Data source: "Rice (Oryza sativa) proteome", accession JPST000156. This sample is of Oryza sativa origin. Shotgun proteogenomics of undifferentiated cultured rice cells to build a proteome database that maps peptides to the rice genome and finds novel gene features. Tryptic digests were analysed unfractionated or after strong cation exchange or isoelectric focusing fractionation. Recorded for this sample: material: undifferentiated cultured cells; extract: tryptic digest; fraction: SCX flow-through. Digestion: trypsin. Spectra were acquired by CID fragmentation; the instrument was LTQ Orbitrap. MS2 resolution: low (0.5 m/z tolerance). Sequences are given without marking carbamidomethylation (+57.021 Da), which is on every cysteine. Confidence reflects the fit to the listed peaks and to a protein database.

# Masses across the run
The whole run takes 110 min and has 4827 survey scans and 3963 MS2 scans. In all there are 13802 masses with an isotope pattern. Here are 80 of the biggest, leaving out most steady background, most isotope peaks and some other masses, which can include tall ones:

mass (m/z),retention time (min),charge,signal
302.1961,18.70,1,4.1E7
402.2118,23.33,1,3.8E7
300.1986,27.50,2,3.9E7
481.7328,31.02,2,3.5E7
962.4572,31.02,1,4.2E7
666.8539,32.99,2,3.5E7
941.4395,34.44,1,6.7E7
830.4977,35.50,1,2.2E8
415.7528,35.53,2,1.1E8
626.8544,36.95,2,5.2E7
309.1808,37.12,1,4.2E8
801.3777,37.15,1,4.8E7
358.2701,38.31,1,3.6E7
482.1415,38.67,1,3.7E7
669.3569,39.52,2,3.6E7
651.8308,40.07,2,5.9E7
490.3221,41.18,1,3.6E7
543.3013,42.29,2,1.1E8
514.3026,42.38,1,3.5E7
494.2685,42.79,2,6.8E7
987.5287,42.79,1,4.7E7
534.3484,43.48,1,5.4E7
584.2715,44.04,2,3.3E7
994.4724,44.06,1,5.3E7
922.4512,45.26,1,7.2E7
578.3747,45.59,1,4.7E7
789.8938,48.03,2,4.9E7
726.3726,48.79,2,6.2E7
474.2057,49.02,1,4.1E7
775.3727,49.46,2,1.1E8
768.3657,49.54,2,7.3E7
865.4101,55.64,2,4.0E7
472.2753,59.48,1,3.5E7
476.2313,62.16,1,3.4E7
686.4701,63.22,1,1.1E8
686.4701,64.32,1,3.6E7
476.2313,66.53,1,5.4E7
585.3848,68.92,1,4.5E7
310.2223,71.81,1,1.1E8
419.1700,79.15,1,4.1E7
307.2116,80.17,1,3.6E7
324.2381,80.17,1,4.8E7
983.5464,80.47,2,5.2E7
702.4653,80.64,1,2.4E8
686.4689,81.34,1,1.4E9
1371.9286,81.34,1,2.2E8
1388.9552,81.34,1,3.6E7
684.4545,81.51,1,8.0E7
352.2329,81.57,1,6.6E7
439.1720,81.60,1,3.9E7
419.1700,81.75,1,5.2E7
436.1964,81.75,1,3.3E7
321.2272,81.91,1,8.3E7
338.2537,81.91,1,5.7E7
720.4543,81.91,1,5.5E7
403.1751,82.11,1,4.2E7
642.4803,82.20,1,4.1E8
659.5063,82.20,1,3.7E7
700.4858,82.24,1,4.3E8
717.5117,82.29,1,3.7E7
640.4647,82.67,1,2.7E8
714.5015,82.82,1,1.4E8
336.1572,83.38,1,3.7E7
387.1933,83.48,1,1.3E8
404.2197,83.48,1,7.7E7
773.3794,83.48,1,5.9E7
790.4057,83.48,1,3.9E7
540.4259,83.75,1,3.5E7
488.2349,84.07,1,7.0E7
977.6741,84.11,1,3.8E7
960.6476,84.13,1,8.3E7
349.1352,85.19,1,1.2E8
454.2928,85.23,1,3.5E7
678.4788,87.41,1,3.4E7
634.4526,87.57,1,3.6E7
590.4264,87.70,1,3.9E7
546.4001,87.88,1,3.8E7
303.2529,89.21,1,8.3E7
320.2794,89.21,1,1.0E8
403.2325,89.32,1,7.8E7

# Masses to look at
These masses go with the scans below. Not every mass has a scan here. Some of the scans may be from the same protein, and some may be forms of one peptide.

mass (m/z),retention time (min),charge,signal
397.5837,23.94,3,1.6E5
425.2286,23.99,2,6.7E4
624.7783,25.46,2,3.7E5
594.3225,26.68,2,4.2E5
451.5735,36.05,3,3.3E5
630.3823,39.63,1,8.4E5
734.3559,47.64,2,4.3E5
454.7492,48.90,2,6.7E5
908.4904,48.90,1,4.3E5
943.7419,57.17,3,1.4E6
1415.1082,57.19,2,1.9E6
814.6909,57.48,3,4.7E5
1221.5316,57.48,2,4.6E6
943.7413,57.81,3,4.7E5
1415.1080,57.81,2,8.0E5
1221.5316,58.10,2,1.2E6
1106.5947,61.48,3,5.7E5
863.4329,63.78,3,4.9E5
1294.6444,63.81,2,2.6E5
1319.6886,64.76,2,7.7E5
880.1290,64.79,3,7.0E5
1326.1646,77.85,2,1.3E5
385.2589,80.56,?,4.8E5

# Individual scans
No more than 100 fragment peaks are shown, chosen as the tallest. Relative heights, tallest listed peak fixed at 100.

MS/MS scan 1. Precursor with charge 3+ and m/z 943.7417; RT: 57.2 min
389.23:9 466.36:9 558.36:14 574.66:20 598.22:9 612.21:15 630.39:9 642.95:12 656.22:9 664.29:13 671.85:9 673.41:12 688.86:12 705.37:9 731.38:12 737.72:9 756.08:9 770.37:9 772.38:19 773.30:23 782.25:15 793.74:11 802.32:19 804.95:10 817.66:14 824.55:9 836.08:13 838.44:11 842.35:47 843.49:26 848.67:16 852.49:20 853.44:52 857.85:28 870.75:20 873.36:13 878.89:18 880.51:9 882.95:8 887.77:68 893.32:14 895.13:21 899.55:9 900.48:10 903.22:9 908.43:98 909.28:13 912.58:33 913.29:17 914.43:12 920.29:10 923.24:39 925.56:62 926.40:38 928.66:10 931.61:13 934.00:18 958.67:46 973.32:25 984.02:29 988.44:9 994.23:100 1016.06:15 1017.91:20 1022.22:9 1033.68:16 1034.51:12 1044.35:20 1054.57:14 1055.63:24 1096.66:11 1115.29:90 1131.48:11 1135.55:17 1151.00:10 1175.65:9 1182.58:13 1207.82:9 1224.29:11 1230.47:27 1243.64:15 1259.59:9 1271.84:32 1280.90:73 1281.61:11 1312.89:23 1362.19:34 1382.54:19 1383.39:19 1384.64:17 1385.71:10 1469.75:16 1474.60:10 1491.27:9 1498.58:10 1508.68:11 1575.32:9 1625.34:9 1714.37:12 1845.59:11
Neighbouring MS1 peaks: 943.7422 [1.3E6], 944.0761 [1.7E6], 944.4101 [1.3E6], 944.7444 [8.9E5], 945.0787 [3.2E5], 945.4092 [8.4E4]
Marked peaks: 612.21 y_5 | 842.35 y_7 +DD | 913.29 y_8 +A | 630.39 b_6 | 973.32 b_11 | 1044.35 b_12 +A | 1115.29 b_13 +A | 1230.47 b_14 +D | 664.29 b_15++ +P | 1474.60 b_16 +F | 737.72 b_16++ | 773.30 b_17++ +A | 852.49 b_19++ +SA | 887.77 b_20++ +A | 1845.59 b_21 +A | 923.24 b_21++ | 958.67 b_22++ +A | 994.23 b_23++ +A | 1280.90 b_28++ | 1362.19 b_29++ +Y | 1271.84 b_28-H2O++ | 843.49 y_7 isotope | 914.43 y_8 isotope
Suggested sequence: FADQPASGAGAAADPFASAAAAADDDDLYS (90%)
Source protein: Os03g0151800 protein (Os03g0151800, A0A8J8Y500)

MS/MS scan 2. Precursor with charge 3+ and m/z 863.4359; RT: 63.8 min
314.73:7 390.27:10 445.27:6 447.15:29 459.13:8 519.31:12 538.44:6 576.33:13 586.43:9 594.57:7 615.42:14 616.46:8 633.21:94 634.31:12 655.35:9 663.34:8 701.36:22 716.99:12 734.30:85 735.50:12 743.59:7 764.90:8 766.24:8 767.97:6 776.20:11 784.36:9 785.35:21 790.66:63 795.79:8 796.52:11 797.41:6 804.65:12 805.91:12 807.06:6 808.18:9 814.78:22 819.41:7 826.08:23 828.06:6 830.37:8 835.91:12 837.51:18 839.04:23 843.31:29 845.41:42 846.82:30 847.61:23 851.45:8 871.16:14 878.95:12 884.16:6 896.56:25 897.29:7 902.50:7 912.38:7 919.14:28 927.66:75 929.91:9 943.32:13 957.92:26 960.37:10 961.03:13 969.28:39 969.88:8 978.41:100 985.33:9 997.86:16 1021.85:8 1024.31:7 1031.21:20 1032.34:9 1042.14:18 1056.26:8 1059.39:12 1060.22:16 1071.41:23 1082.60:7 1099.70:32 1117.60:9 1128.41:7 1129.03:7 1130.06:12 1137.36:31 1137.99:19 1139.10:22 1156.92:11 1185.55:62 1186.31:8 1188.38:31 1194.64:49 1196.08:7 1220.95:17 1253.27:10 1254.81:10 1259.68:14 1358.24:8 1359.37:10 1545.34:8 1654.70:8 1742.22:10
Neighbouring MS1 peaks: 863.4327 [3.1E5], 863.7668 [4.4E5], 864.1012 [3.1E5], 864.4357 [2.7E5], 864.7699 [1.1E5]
Marked peaks: 390.27 y_3 +NEK | 447.15 y_4 +G | 576.33 y_5 +E | 633.21 y_6 +G | 734.30 y_7 +T | 960.37 y_9 +IL | 701.36 y_14++ | 764.90 y_16++ +GA | 846.82 y_17++ +Y | 1137.36 y_23++ | 1194.64 y_24++ +N | 897.29 b_9 | 1117.60 b_11 +YG | 1188.38 b_12 +A | 1259.68 b_13 +A | 814.78 b_17++ | 927.66 b_19++ +IL | 978.41 b_20++ +T | 1071.41 b_22++ +GE | 1099.70 b_23++ +G | 1156.92 b_24++ +N | 830.37 y_8-NH3 | 943.32 y_9-NH3 | 837.51 y_17-H2O++ | 1128.41 y_23-H2O++ | 1185.55 y_24-H2O++ | 805.91 b_17-H2O++ | 919.14 b_19-H2O++ | 634.31 y_6 isotope | 735.50 y_7 isotope
Suggested sequence: SINPDEAVAYGAAVQAAILTGEGNEK (99%)
Source protein: a variant or close relative of Heat shock cognate 70 kDa protein, putative, expressed (LOC_Os11g47760, Q53NM9)

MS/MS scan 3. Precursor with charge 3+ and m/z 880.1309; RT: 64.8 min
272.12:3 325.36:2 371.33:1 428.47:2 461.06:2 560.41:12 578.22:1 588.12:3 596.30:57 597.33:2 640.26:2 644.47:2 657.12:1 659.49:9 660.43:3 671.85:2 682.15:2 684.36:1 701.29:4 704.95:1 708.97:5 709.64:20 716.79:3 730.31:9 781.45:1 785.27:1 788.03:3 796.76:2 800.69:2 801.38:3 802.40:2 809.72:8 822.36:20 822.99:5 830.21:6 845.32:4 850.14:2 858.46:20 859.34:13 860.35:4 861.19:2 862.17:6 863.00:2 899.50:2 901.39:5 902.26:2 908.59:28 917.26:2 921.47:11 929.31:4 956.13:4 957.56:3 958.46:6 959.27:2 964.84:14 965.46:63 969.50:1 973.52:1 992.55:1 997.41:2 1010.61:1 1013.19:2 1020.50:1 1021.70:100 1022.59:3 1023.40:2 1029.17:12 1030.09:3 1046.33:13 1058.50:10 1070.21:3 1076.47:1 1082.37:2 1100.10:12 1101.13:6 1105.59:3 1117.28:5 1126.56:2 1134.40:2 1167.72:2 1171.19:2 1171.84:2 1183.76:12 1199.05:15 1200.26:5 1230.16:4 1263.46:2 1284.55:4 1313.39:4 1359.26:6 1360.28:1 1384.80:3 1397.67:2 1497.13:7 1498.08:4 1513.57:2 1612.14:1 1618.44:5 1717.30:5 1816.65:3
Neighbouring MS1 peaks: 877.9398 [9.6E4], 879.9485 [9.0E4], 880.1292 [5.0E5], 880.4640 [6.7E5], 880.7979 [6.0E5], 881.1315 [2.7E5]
Marked peaks: 272.12 y_2 +PR | 596.30 y_6 | 822.36 y_8 +II | 921.47 y_9 +V | 796.76 y_16++ | 1046.33 b_10 | 1117.28 b_11 +A | 708.97 b_14++ +LEG | 1618.44 b_16 +SD | 809.72 b_16++ | 1816.65 b_18 +VV | 908.59 b_18++ | 965.46 b_19++ +I | 1021.70 b_20++ +I | 1183.76 b_24++ | 730.31 b_7-NH3 | 1029.17 b_10-NH3 | 597.33 y_6 isotope | 1030.09 b_10-NH3 isotope
Suggested sequence: GFVGEEQLGEALEGSDVVIIPAGVPR (99%)
Source protein: Malate dehydrogenase (Os05g0574400, Q65XJ3)

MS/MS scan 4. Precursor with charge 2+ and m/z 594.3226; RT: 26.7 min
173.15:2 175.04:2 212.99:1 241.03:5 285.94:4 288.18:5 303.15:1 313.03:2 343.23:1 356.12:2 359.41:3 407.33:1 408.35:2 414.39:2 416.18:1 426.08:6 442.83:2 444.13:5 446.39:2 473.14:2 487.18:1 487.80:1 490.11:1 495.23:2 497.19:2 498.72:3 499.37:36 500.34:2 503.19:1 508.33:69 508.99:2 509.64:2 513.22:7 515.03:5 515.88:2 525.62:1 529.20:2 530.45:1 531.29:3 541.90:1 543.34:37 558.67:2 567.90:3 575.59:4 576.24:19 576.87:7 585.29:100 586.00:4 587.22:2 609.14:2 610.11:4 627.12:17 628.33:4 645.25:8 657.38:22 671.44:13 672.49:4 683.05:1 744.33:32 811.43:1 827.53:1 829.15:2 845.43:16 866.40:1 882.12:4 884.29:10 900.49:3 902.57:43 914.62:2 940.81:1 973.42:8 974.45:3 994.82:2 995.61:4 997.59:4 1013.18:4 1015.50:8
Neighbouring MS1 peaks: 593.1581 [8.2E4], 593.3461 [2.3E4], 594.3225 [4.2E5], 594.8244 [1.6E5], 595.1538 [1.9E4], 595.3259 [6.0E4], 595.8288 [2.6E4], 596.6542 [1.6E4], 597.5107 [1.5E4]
Marked peaks: 288.18 y_2 +LR | 543.34 y_5 +PSA | 657.38 y_6 +N | 744.33 y_7 +S | 845.43 y_8 +T | 902.57 y_9 +G | 1015.50 y_10 +L | 508.33 y_10++ | 444.13 b_5 | 531.29 b_6 +S | 645.25 b_7 +N | 900.49 b_10 +PSA | 997.59 y_10-H2O | 499.37 y_10-H2O++ | 513.22 b_6-H2O | 995.61 b_11-H2O | 585.29 precursor-H2O++
Suggested sequence: TALGTSNPSALR (99%)
Source protein: Os03g0151800 protein (Os03g0151800, A0A8J8Y500)

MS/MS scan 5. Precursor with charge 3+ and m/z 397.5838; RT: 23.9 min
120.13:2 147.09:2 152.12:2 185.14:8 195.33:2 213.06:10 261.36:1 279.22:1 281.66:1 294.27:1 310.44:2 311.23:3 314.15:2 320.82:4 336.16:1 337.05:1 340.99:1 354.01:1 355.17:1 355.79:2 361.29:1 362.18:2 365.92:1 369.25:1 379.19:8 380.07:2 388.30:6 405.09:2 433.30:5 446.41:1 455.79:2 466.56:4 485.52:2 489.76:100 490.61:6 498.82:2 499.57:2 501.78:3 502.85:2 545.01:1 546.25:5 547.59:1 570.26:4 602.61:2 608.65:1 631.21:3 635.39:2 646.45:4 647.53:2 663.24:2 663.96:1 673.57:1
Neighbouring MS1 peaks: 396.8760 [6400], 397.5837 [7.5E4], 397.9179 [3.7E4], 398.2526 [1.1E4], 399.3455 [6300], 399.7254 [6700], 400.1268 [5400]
Marked peaks: no assignments
Suggested sequence: unidentified

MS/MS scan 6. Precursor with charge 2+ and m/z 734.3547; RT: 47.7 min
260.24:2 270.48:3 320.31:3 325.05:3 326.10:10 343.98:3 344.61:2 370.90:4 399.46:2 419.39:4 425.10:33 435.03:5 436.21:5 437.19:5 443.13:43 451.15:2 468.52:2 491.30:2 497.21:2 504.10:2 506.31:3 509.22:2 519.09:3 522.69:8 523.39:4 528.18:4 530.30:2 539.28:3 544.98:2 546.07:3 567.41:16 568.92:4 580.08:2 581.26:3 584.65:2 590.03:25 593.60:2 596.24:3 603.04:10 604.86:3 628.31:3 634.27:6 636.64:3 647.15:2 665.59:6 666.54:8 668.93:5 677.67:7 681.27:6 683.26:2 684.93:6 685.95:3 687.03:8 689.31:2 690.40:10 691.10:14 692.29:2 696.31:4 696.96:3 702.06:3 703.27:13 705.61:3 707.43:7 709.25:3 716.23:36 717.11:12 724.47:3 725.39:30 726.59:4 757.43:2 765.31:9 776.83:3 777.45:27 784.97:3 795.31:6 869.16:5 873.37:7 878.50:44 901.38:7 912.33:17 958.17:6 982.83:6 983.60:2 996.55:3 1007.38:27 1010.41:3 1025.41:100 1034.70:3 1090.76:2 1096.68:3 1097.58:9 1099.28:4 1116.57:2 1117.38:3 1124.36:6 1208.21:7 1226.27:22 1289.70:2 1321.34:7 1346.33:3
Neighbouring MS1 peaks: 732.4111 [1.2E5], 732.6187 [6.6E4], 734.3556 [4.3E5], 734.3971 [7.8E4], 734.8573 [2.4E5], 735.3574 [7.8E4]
Marked peaks: 777.45 y_7 | 878.50 y_8 +T | 1025.41 y_9 +F | 343.98 b_3 +(+42.01)-AET | 443.13 b_4 +V | 590.03 b_5 +F | 691.10 b_6 +T | 1117.38 b_10 | 1007.38 y_9-H2O | 326.10 b_3-H2O | 425.10 b_4-H2O | 725.39 precursor-H2O++ | 692.29 b_6 isotope
Suggested sequence: (+42.01)-AETVFTPSLEGM(+15.99)K (85%)
Source protein: Os02g0622400 protein (Os02g0622400, A0A0P0VLS3)

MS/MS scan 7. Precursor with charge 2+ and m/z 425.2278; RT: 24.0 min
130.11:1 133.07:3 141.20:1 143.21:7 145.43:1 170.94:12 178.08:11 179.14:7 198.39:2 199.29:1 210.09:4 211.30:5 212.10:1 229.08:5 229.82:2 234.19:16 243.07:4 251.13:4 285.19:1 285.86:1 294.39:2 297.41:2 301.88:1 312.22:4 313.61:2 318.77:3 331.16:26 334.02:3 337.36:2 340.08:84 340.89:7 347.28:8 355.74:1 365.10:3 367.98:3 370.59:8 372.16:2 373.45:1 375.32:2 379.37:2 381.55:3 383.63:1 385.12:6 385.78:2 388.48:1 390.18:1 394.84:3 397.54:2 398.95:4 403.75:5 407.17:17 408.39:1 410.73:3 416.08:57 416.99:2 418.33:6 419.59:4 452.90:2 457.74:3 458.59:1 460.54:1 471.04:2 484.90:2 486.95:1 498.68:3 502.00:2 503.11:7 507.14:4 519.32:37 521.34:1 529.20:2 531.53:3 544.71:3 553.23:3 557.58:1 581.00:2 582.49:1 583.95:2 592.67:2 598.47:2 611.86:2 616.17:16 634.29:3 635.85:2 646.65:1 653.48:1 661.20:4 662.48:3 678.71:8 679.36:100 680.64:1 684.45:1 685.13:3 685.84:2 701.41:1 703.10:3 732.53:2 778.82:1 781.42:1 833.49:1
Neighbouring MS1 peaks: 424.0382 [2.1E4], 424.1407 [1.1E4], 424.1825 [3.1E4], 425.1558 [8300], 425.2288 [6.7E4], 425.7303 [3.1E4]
Marked peaks: 234.19 y_2 +SK | 347.28 y_3 +I | 418.33 y_4 +A | 519.32 y_5 +T | 679.36 y_6 +C | 340.08 y_6++ | 170.94 b_2 +GL | 331.16 b_3 +C | 616.17 b_6 +TAI | 143.21 a_2 | 416.08 precursor-H2O++
Suggested sequence: GLCTAISK (99%)
Source protein: Malate dehydrogenase (Os05g0574400, Q65XJ3)

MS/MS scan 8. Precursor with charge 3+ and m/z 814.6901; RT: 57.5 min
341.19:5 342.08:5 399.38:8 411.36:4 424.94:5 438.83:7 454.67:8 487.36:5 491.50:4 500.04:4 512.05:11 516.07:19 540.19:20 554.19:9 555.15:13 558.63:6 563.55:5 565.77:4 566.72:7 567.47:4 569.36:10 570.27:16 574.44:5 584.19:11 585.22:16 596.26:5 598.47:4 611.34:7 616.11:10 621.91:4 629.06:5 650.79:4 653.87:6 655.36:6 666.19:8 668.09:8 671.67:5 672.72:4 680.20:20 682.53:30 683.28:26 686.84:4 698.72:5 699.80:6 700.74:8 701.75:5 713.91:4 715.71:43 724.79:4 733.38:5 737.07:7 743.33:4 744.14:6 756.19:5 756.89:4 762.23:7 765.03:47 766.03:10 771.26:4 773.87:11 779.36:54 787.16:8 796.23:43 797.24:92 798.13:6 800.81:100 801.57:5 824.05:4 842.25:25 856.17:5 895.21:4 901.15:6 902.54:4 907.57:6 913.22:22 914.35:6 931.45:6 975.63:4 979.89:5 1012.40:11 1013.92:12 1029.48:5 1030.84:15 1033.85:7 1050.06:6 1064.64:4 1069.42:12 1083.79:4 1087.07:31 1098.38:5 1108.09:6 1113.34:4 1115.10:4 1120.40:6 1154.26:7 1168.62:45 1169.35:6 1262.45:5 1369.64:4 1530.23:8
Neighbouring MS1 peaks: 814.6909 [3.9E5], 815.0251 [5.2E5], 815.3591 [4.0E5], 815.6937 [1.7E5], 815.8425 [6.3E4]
Marked peaks: 842.25 y_7 | 913.22 y_8 +A | 1012.40 y_9 +V | 487.36 b_6 | 680.20 b_16++ | 715.71 b_17++ +A | 765.03 b_18++ +V | 800.81 b_19++ +A | 1030.84 b_23++ | 1087.07 b_24++ +L | 1168.62 b_25++ +Y | 341.19 b_4-H2O | 540.19 b_7-H2O | 797.24 b_10-H2O | 683.28 b_9-NH3 or y_14-H2O++ | 798.13 b_10-H2O isotope | 914.35 y_8 isotope
Suggested sequence: TEAGAGAAADPFASAAAVADDDDLYS (90%)
Source protein: a variant or close relative of Os03g0151800 protein (Os03g0151800, A0A8J8Y500)

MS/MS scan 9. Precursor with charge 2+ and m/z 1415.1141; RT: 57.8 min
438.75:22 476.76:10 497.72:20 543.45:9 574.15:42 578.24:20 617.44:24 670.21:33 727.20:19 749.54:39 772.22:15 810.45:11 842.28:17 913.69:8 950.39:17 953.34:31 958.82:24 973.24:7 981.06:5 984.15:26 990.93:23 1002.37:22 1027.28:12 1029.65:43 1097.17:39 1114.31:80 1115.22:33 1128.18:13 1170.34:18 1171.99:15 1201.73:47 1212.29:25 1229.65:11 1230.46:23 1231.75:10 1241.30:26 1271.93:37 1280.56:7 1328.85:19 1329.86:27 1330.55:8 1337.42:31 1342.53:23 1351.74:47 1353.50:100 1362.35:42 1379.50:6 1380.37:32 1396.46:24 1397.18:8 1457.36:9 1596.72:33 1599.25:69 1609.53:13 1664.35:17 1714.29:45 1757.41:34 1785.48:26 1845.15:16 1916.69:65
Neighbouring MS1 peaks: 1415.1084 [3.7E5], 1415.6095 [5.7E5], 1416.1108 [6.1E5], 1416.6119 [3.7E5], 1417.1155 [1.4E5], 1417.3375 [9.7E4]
The same neutral mass as scan 1, in a different charge state. Shared peaks include scan 1's b_11, b_14 and y_7.
Marked peaks: 727.20 y_6 | 842.28 y_7 +D | 984.15 y_9 +AA | 1599.25 y_16 | 1714.29 y_17 +D | 1785.48 y_18 +A | 973.24 b_11 | 1230.46 b_14 +AAD | 1916.69 b_22 | 1027.28 b_12-NH3 | 1097.17 b_13-H2O | 1212.29 b_14-H2O | 1457.36 b_16-NH3
Suggested sequence: FADQPASGAGAAADPFASAAAAADDDDLYS (90%)
Source protein: Os03g0151800 protein (Os03g0151800, A0A8J8Y500)

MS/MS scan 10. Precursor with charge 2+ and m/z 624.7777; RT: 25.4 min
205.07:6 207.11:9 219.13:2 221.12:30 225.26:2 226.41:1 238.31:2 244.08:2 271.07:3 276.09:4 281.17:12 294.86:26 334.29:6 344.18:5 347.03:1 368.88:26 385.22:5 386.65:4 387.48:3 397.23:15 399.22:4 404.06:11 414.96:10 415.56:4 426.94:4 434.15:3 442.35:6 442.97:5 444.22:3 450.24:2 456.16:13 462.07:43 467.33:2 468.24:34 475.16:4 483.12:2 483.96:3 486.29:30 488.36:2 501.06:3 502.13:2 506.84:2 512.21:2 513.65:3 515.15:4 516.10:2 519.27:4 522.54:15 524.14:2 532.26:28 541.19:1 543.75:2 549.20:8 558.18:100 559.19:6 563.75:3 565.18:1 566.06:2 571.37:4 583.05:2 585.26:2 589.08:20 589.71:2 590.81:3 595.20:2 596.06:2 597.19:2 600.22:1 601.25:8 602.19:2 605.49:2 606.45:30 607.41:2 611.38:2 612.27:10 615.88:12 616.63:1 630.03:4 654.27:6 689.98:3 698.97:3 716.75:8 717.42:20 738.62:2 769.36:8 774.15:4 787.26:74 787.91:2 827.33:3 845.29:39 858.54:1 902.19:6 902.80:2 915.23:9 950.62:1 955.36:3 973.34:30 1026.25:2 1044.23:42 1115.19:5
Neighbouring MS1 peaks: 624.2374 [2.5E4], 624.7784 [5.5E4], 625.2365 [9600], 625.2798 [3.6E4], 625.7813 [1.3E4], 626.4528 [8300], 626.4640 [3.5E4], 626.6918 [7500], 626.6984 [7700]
Marked peaks: 205.07 y_2 +AD | 276.09 y_3 +A | 347.03 y_4 +A | 404.06 y_5 +G | 475.16 y_6 +A | 532.26 y_7 +G | 787.26 y_10 +PAS | 915.23 y_11 +Q | 219.13 b_2 +FA | 462.07 b_4 +DQ | 559.19 b_5 +P | 845.29 b_9 | 973.34 b_11 +GA | 601.25 y_8-H2O | 769.36 y_10-H2O | 444.22 b_4-H2O | 612.27 b_6-H2O | 827.33 b_9-H2O | 955.36 b_11-H2O | 434.15 a_4 | 615.88 precursor-H2O++
Suggested sequence: FADQPASGAGAAAD (99%)
Source protein: Os03g0151800 protein (Os03g0151800, A0A8J8Y500)

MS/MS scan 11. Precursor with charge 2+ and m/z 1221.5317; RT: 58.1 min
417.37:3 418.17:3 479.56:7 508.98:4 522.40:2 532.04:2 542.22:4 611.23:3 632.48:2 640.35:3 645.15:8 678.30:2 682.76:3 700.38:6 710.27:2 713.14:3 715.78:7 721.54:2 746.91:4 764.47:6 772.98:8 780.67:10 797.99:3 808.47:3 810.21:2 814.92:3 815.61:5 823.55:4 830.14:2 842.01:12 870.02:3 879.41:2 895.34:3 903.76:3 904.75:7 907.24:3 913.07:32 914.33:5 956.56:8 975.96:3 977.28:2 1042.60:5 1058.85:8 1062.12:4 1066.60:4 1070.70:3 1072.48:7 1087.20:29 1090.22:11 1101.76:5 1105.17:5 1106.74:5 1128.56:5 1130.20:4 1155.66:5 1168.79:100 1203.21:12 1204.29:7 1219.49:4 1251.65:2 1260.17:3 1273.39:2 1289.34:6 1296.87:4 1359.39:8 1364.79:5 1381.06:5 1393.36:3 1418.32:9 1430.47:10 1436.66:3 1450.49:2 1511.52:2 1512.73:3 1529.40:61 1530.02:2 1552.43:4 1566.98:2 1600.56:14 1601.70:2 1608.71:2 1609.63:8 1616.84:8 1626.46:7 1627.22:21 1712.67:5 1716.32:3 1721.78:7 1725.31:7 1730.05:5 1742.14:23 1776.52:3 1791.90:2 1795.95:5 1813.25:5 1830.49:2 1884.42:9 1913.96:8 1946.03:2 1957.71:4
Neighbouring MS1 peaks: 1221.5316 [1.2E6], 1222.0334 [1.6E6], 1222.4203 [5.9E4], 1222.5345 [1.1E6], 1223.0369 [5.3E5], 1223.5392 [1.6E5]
Marked peaks: 842.01 y_7 | 913.07 y_8 +A | 1627.22 y_16 | 1884.42 y_19 +AAD | 1130.20 b_13 | 1359.39 b_16 +SAA | 1430.47 b_17 +A | 1529.40 b_18 +V | 1600.56 b_19 +A | 1830.49 b_21 +DD | 1609.63 y_16-H2O | 1511.52 b_18-H2O | 1601.70 b_19 isotope
Suggested sequence: TEAGAGAAADPFASAAAVADDDDLYS (90%)
Source protein: a variant or close relative of Os03g0151800 protein (Os03g0151800, A0A8J8Y500)

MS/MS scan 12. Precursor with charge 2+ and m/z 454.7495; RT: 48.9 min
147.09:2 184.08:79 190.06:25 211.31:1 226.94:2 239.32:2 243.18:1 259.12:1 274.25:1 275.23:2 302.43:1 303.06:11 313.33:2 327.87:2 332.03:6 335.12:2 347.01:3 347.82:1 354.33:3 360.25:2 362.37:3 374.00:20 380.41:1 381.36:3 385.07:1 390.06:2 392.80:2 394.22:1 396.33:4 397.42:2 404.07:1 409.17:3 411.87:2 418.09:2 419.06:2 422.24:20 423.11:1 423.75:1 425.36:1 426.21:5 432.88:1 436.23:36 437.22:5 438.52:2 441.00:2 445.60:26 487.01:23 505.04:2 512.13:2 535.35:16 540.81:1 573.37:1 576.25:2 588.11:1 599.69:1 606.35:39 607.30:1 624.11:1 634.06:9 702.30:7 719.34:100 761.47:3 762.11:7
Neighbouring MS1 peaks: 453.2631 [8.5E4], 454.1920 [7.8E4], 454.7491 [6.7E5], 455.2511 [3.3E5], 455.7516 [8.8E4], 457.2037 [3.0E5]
Marked peaks: 147.09 y_1 +K | 422.24 y_3 +FQ | 535.35 y_4 +I | 606.35 y_5 +A | 719.34 y_6 +L | 190.06 b_1 +(+42.01)-M(+15.99) | 303.06 b_2 +L | 374.00 b_3 +A | 487.01 b_4 +I | 634.06 b_5 +F | 702.30 y_6-NH3 | 445.60 precursor-H2O++ | 423.11 y_3 isotope | 607.30 y_5 isotope
Suggested sequence: (+42.01)-M(+15.99)LAIFQK (99%)
Source protein: Os04g0679400 protein (Os04g0679400, A3AYP1)

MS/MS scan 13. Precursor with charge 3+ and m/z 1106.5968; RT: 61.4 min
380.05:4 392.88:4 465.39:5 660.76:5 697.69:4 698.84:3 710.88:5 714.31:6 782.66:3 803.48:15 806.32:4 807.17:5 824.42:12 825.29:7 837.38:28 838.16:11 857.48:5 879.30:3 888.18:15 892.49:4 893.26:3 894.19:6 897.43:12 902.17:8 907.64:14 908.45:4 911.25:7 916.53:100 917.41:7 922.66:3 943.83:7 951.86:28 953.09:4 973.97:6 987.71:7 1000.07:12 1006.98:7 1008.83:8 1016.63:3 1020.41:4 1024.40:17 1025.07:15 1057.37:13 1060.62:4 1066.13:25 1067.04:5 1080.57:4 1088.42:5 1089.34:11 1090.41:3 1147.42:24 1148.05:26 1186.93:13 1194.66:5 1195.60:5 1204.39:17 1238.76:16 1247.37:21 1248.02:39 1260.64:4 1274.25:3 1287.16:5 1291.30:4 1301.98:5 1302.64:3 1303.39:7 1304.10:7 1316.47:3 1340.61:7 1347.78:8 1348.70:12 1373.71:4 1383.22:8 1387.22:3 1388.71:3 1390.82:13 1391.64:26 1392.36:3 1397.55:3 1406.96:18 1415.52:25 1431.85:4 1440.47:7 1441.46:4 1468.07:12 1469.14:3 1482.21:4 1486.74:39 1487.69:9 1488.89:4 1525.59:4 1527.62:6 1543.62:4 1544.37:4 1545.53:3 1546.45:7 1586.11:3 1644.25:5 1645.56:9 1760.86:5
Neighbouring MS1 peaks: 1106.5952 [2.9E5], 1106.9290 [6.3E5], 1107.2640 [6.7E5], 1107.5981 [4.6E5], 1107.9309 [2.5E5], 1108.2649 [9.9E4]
Marked peaks: 837.38 y_17++ | 888.18 y_18++ +T | 916.53 y_19++ +G | 951.86 y_20++ +A | 1066.13 y_22++ +DI | 1148.05 y_23++ +Y | 1204.39 y_24++ +L | 1248.02 y_25++ +S | 1304.10 y_26++ +L | 1347.78 y_27++ +S | 1391.64 y_28++ +S | 824.42 b_8 | 1024.40 b_10 +SL | 1302.64 b_12 +YD | 1415.52 b_13 +I | 1486.74 b_14 +A | 1388.71 b_28++ | 1260.64 y_12-H2O | 907.64 y_19-H2O++ | 1238.76 y_25-H2O++ | 825.29 b_8 isotope | 1487.69 b_14 isotope
Suggested sequence: LNPLVSSLSLYDIAGTPGVAADVSHINAPAQVK (99%)
Source protein: a variant or close relative of Malate dehydrogenase (Os05g0574400, Q65XJ3)

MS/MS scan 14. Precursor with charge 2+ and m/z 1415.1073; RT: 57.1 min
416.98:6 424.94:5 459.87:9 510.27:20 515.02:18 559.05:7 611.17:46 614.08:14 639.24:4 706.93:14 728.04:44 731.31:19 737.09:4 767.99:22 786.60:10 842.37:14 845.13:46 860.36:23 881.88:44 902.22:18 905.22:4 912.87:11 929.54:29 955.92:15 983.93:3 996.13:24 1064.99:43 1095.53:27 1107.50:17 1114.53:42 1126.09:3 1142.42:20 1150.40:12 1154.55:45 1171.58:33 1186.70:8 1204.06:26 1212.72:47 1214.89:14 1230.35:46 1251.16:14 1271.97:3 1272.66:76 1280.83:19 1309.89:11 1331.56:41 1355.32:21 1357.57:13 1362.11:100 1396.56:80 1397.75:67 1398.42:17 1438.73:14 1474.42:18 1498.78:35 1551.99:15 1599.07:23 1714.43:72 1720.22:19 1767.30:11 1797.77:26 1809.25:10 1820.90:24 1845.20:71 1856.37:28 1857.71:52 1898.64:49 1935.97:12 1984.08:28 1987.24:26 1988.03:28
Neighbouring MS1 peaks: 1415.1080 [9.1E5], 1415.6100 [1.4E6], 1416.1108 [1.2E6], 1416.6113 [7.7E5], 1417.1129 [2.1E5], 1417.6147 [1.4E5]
Relative to scan 10, the neutral mass is about 1580.66 Da heavier. Recurring here: scan 10's b_5 and b_9. Shifted by that mass: scan 10's y_3 to 1856.37 (y_19 here).
Marked peaks: 1126.09 y_11 | 1355.32 y_14 +ASA | 1714.43 y_17 +DPF | 1856.37 y_19 +AA | 559.05 b_5 | 845.13 b_9 | 902.22 b_10 +G | 1230.35 b_14 | 1474.42 b_16 +PF | 1898.64 b_22-H2O
Suggested sequence: FADQPASGAGAAADPFASAAAAADDDDLYS (90%)
Source protein: Os03g0151800 protein (Os03g0151800, A0A8J8Y500)

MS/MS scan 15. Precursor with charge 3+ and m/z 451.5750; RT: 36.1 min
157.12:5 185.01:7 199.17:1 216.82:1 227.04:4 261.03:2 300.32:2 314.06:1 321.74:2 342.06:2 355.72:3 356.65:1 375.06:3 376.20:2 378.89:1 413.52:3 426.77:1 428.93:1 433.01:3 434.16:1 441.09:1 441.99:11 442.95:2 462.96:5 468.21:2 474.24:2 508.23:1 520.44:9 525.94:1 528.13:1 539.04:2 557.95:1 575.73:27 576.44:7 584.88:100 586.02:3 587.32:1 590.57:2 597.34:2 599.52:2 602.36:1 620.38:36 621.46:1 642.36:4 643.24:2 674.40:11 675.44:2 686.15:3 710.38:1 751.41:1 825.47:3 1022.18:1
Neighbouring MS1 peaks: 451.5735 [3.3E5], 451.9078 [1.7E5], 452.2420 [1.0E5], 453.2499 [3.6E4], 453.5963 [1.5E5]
Marked peaks: 597.34 y_5 | 355.72 y_6++ +L | 825.47 y_7 +D | 413.52 y_7++ | 462.96 y_8++ +V | 520.44 y_9++ +D | 584.88 y_10++ +E | 620.38 y_11++ +A | 185.01 b_2 +LA | 575.73 y_10-H2O++ | 157.12 a_2
Suggested sequence: LAEDVDLEHIAK (99%)
Source protein: Os03g0151800 protein (Os03g0151800, A0A8J8Y500)

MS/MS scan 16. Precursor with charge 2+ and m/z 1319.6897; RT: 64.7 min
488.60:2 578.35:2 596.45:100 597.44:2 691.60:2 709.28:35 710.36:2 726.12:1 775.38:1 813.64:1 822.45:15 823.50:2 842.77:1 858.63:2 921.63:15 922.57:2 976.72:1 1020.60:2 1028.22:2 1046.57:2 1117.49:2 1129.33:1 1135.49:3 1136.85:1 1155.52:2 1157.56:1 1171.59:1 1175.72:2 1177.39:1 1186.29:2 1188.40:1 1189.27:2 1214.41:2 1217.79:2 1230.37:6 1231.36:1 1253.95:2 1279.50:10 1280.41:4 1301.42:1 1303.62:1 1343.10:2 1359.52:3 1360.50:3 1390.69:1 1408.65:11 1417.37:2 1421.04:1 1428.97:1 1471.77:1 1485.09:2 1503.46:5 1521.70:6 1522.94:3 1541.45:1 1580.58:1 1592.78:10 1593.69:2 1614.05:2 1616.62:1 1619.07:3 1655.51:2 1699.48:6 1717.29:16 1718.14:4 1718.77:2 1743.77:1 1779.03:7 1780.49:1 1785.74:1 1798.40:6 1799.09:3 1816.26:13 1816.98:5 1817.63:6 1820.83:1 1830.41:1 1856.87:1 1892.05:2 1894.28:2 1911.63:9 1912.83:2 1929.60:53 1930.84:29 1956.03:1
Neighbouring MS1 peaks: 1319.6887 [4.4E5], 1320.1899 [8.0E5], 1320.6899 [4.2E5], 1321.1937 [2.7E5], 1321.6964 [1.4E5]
Same neutral mass as scan 3, at another charge and at about the same time. Shared peaks include scan 3's b_18, y_6, y_8 and y_9.
Marked peaks: 596.45 y_6 | 709.28 y_7 +I | 822.45 y_8 +I | 921.63 y_9 +V | 1020.60 y_10 +V | 1135.49 y_11 +D | 1279.50 y_13 +GS | 1408.65 y_14 +E | 1521.70 y_15 +L | 1592.78 y_16 +A | 1779.03 y_18 +GE | 1892.05 y_19 +L | 1230.37 b_12 | 1359.52 b_13 +E | 1503.46 b_15 +GS | 1816.98 b_18 +DVV | 1929.60 b_19 +I | 1028.22 b_10-H2O | 1699.48 b_17-H2O | 1911.63 b_19-H2O | 597.44 y_6 isotope | 710.36 y_7 isotope | 823.50 y_8 isotope | 922.57 y_9 isotope | 1231.36 b_12 isotope | 1280.41 y_13 isotope | 1360.50 b_13 isotope | 1593.69 y_16 isotope
Suggested sequence: GFVGEEQLGEALEGSDVVIIPAGVPR (99%)
Source protein: Malate dehydrogenase (Os05g0574400, Q65XJ3)

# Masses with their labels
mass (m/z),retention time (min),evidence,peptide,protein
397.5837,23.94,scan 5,unlabelled,-
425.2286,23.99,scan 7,GLCTAISK,Malate dehydrogenase (Q65XJ3)
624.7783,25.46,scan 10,FADQPASGAGAAAD,Os03g0151800 protein (A0A8J8Y500)
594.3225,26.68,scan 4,TALGTSNPSALR,Os03g0151800 protein (A0A8J8Y500)
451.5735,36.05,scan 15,LAEDVDLEHIAK,Os03g0151800 protein (A0A8J8Y500)
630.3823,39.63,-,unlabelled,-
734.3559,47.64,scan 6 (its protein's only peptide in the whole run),(+42.01)-AETVFTPSLEGM(+15.99)K,Os02g0622400 protein (A0A0P0VLS3) (rests on one peptide)
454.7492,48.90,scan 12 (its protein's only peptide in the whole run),(+42.01)-M(+15.99)LAIFQK,Os04g0679400 protein (A3AYP1) (rests on one peptide)
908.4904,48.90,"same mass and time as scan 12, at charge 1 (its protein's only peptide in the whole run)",(+42.01)-M(+15.99)LAIFQK,Os04g0679400 protein (A3AYP1) (rests on one peptide)
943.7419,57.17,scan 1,FADQPASGAGAAADPFASAAAAADDDDLYS,Os03g0151800 protein (A0A8J8Y500)
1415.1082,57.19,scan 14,FADQPASGAGAAADPFASAAAAADDDDLYS,Os03g0151800 protein (A0A8J8Y500)
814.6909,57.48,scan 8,TEAGAGAAADPFASAAAVADDDDLYS,a variant or close relative of Os03g0151800 protein (A0A8J8Y500)
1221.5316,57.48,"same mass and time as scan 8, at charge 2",TEAGAGAAADPFASAAAVADDDDLYS,a variant or close relative of Os03g0151800 protein (A0A8J8Y500)
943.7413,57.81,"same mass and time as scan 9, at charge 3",FADQPASGAGAAADPFASAAAAADDDDLYS,Os03g0151800 protein (A0A8J8Y500)
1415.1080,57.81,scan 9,FADQPASGAGAAADPFASAAAAADDDDLYS,Os03g0151800 protein (A0A8J8Y500)
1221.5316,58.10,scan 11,TEAGAGAAADPFASAAAVADDDDLYS,a variant or close relative of Os03g0151800 protein (A0A8J8Y500)
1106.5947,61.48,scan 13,LNPLVSSLSLYDIAGTPGVAADVSHINAPAQVK,a variant or close relative of Malate dehydrogenase (Q65XJ3)
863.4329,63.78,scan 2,SINPDEAVAYGAAVQAAILTGEGNEK,"a variant or close relative of Heat shock cognate 70 kDa protein, putative, expressed (Q53NM9)"
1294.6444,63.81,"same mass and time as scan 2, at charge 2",SINPDEAVAYGAAVQAAILTGEGNEK,"a variant or close relative of Heat shock cognate 70 kDa protein, putative, expressed (Q53NM9)"
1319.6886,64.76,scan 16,GFVGEEQLGEALEGSDVVIIPAGVPR,Malate dehydrogenase (Q65XJ3)
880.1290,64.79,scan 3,GFVGEEQLGEALEGSDVVIIPAGVPR,Malate dehydrogenase (Q65XJ3)
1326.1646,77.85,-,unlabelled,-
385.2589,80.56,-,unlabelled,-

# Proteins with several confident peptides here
- Scans 1, 4, 8, 9, 10, 11, 14 and 15: 5 peptides of Os03g0151800 protein (Os03g0151800, A0A8J8Y500) or of its close relatives.
- Scans 3, 7, 13 and 16: 3 peptides of Malate dehydrogenase (Os05g0574400, Q65XJ3) or of its close relatives.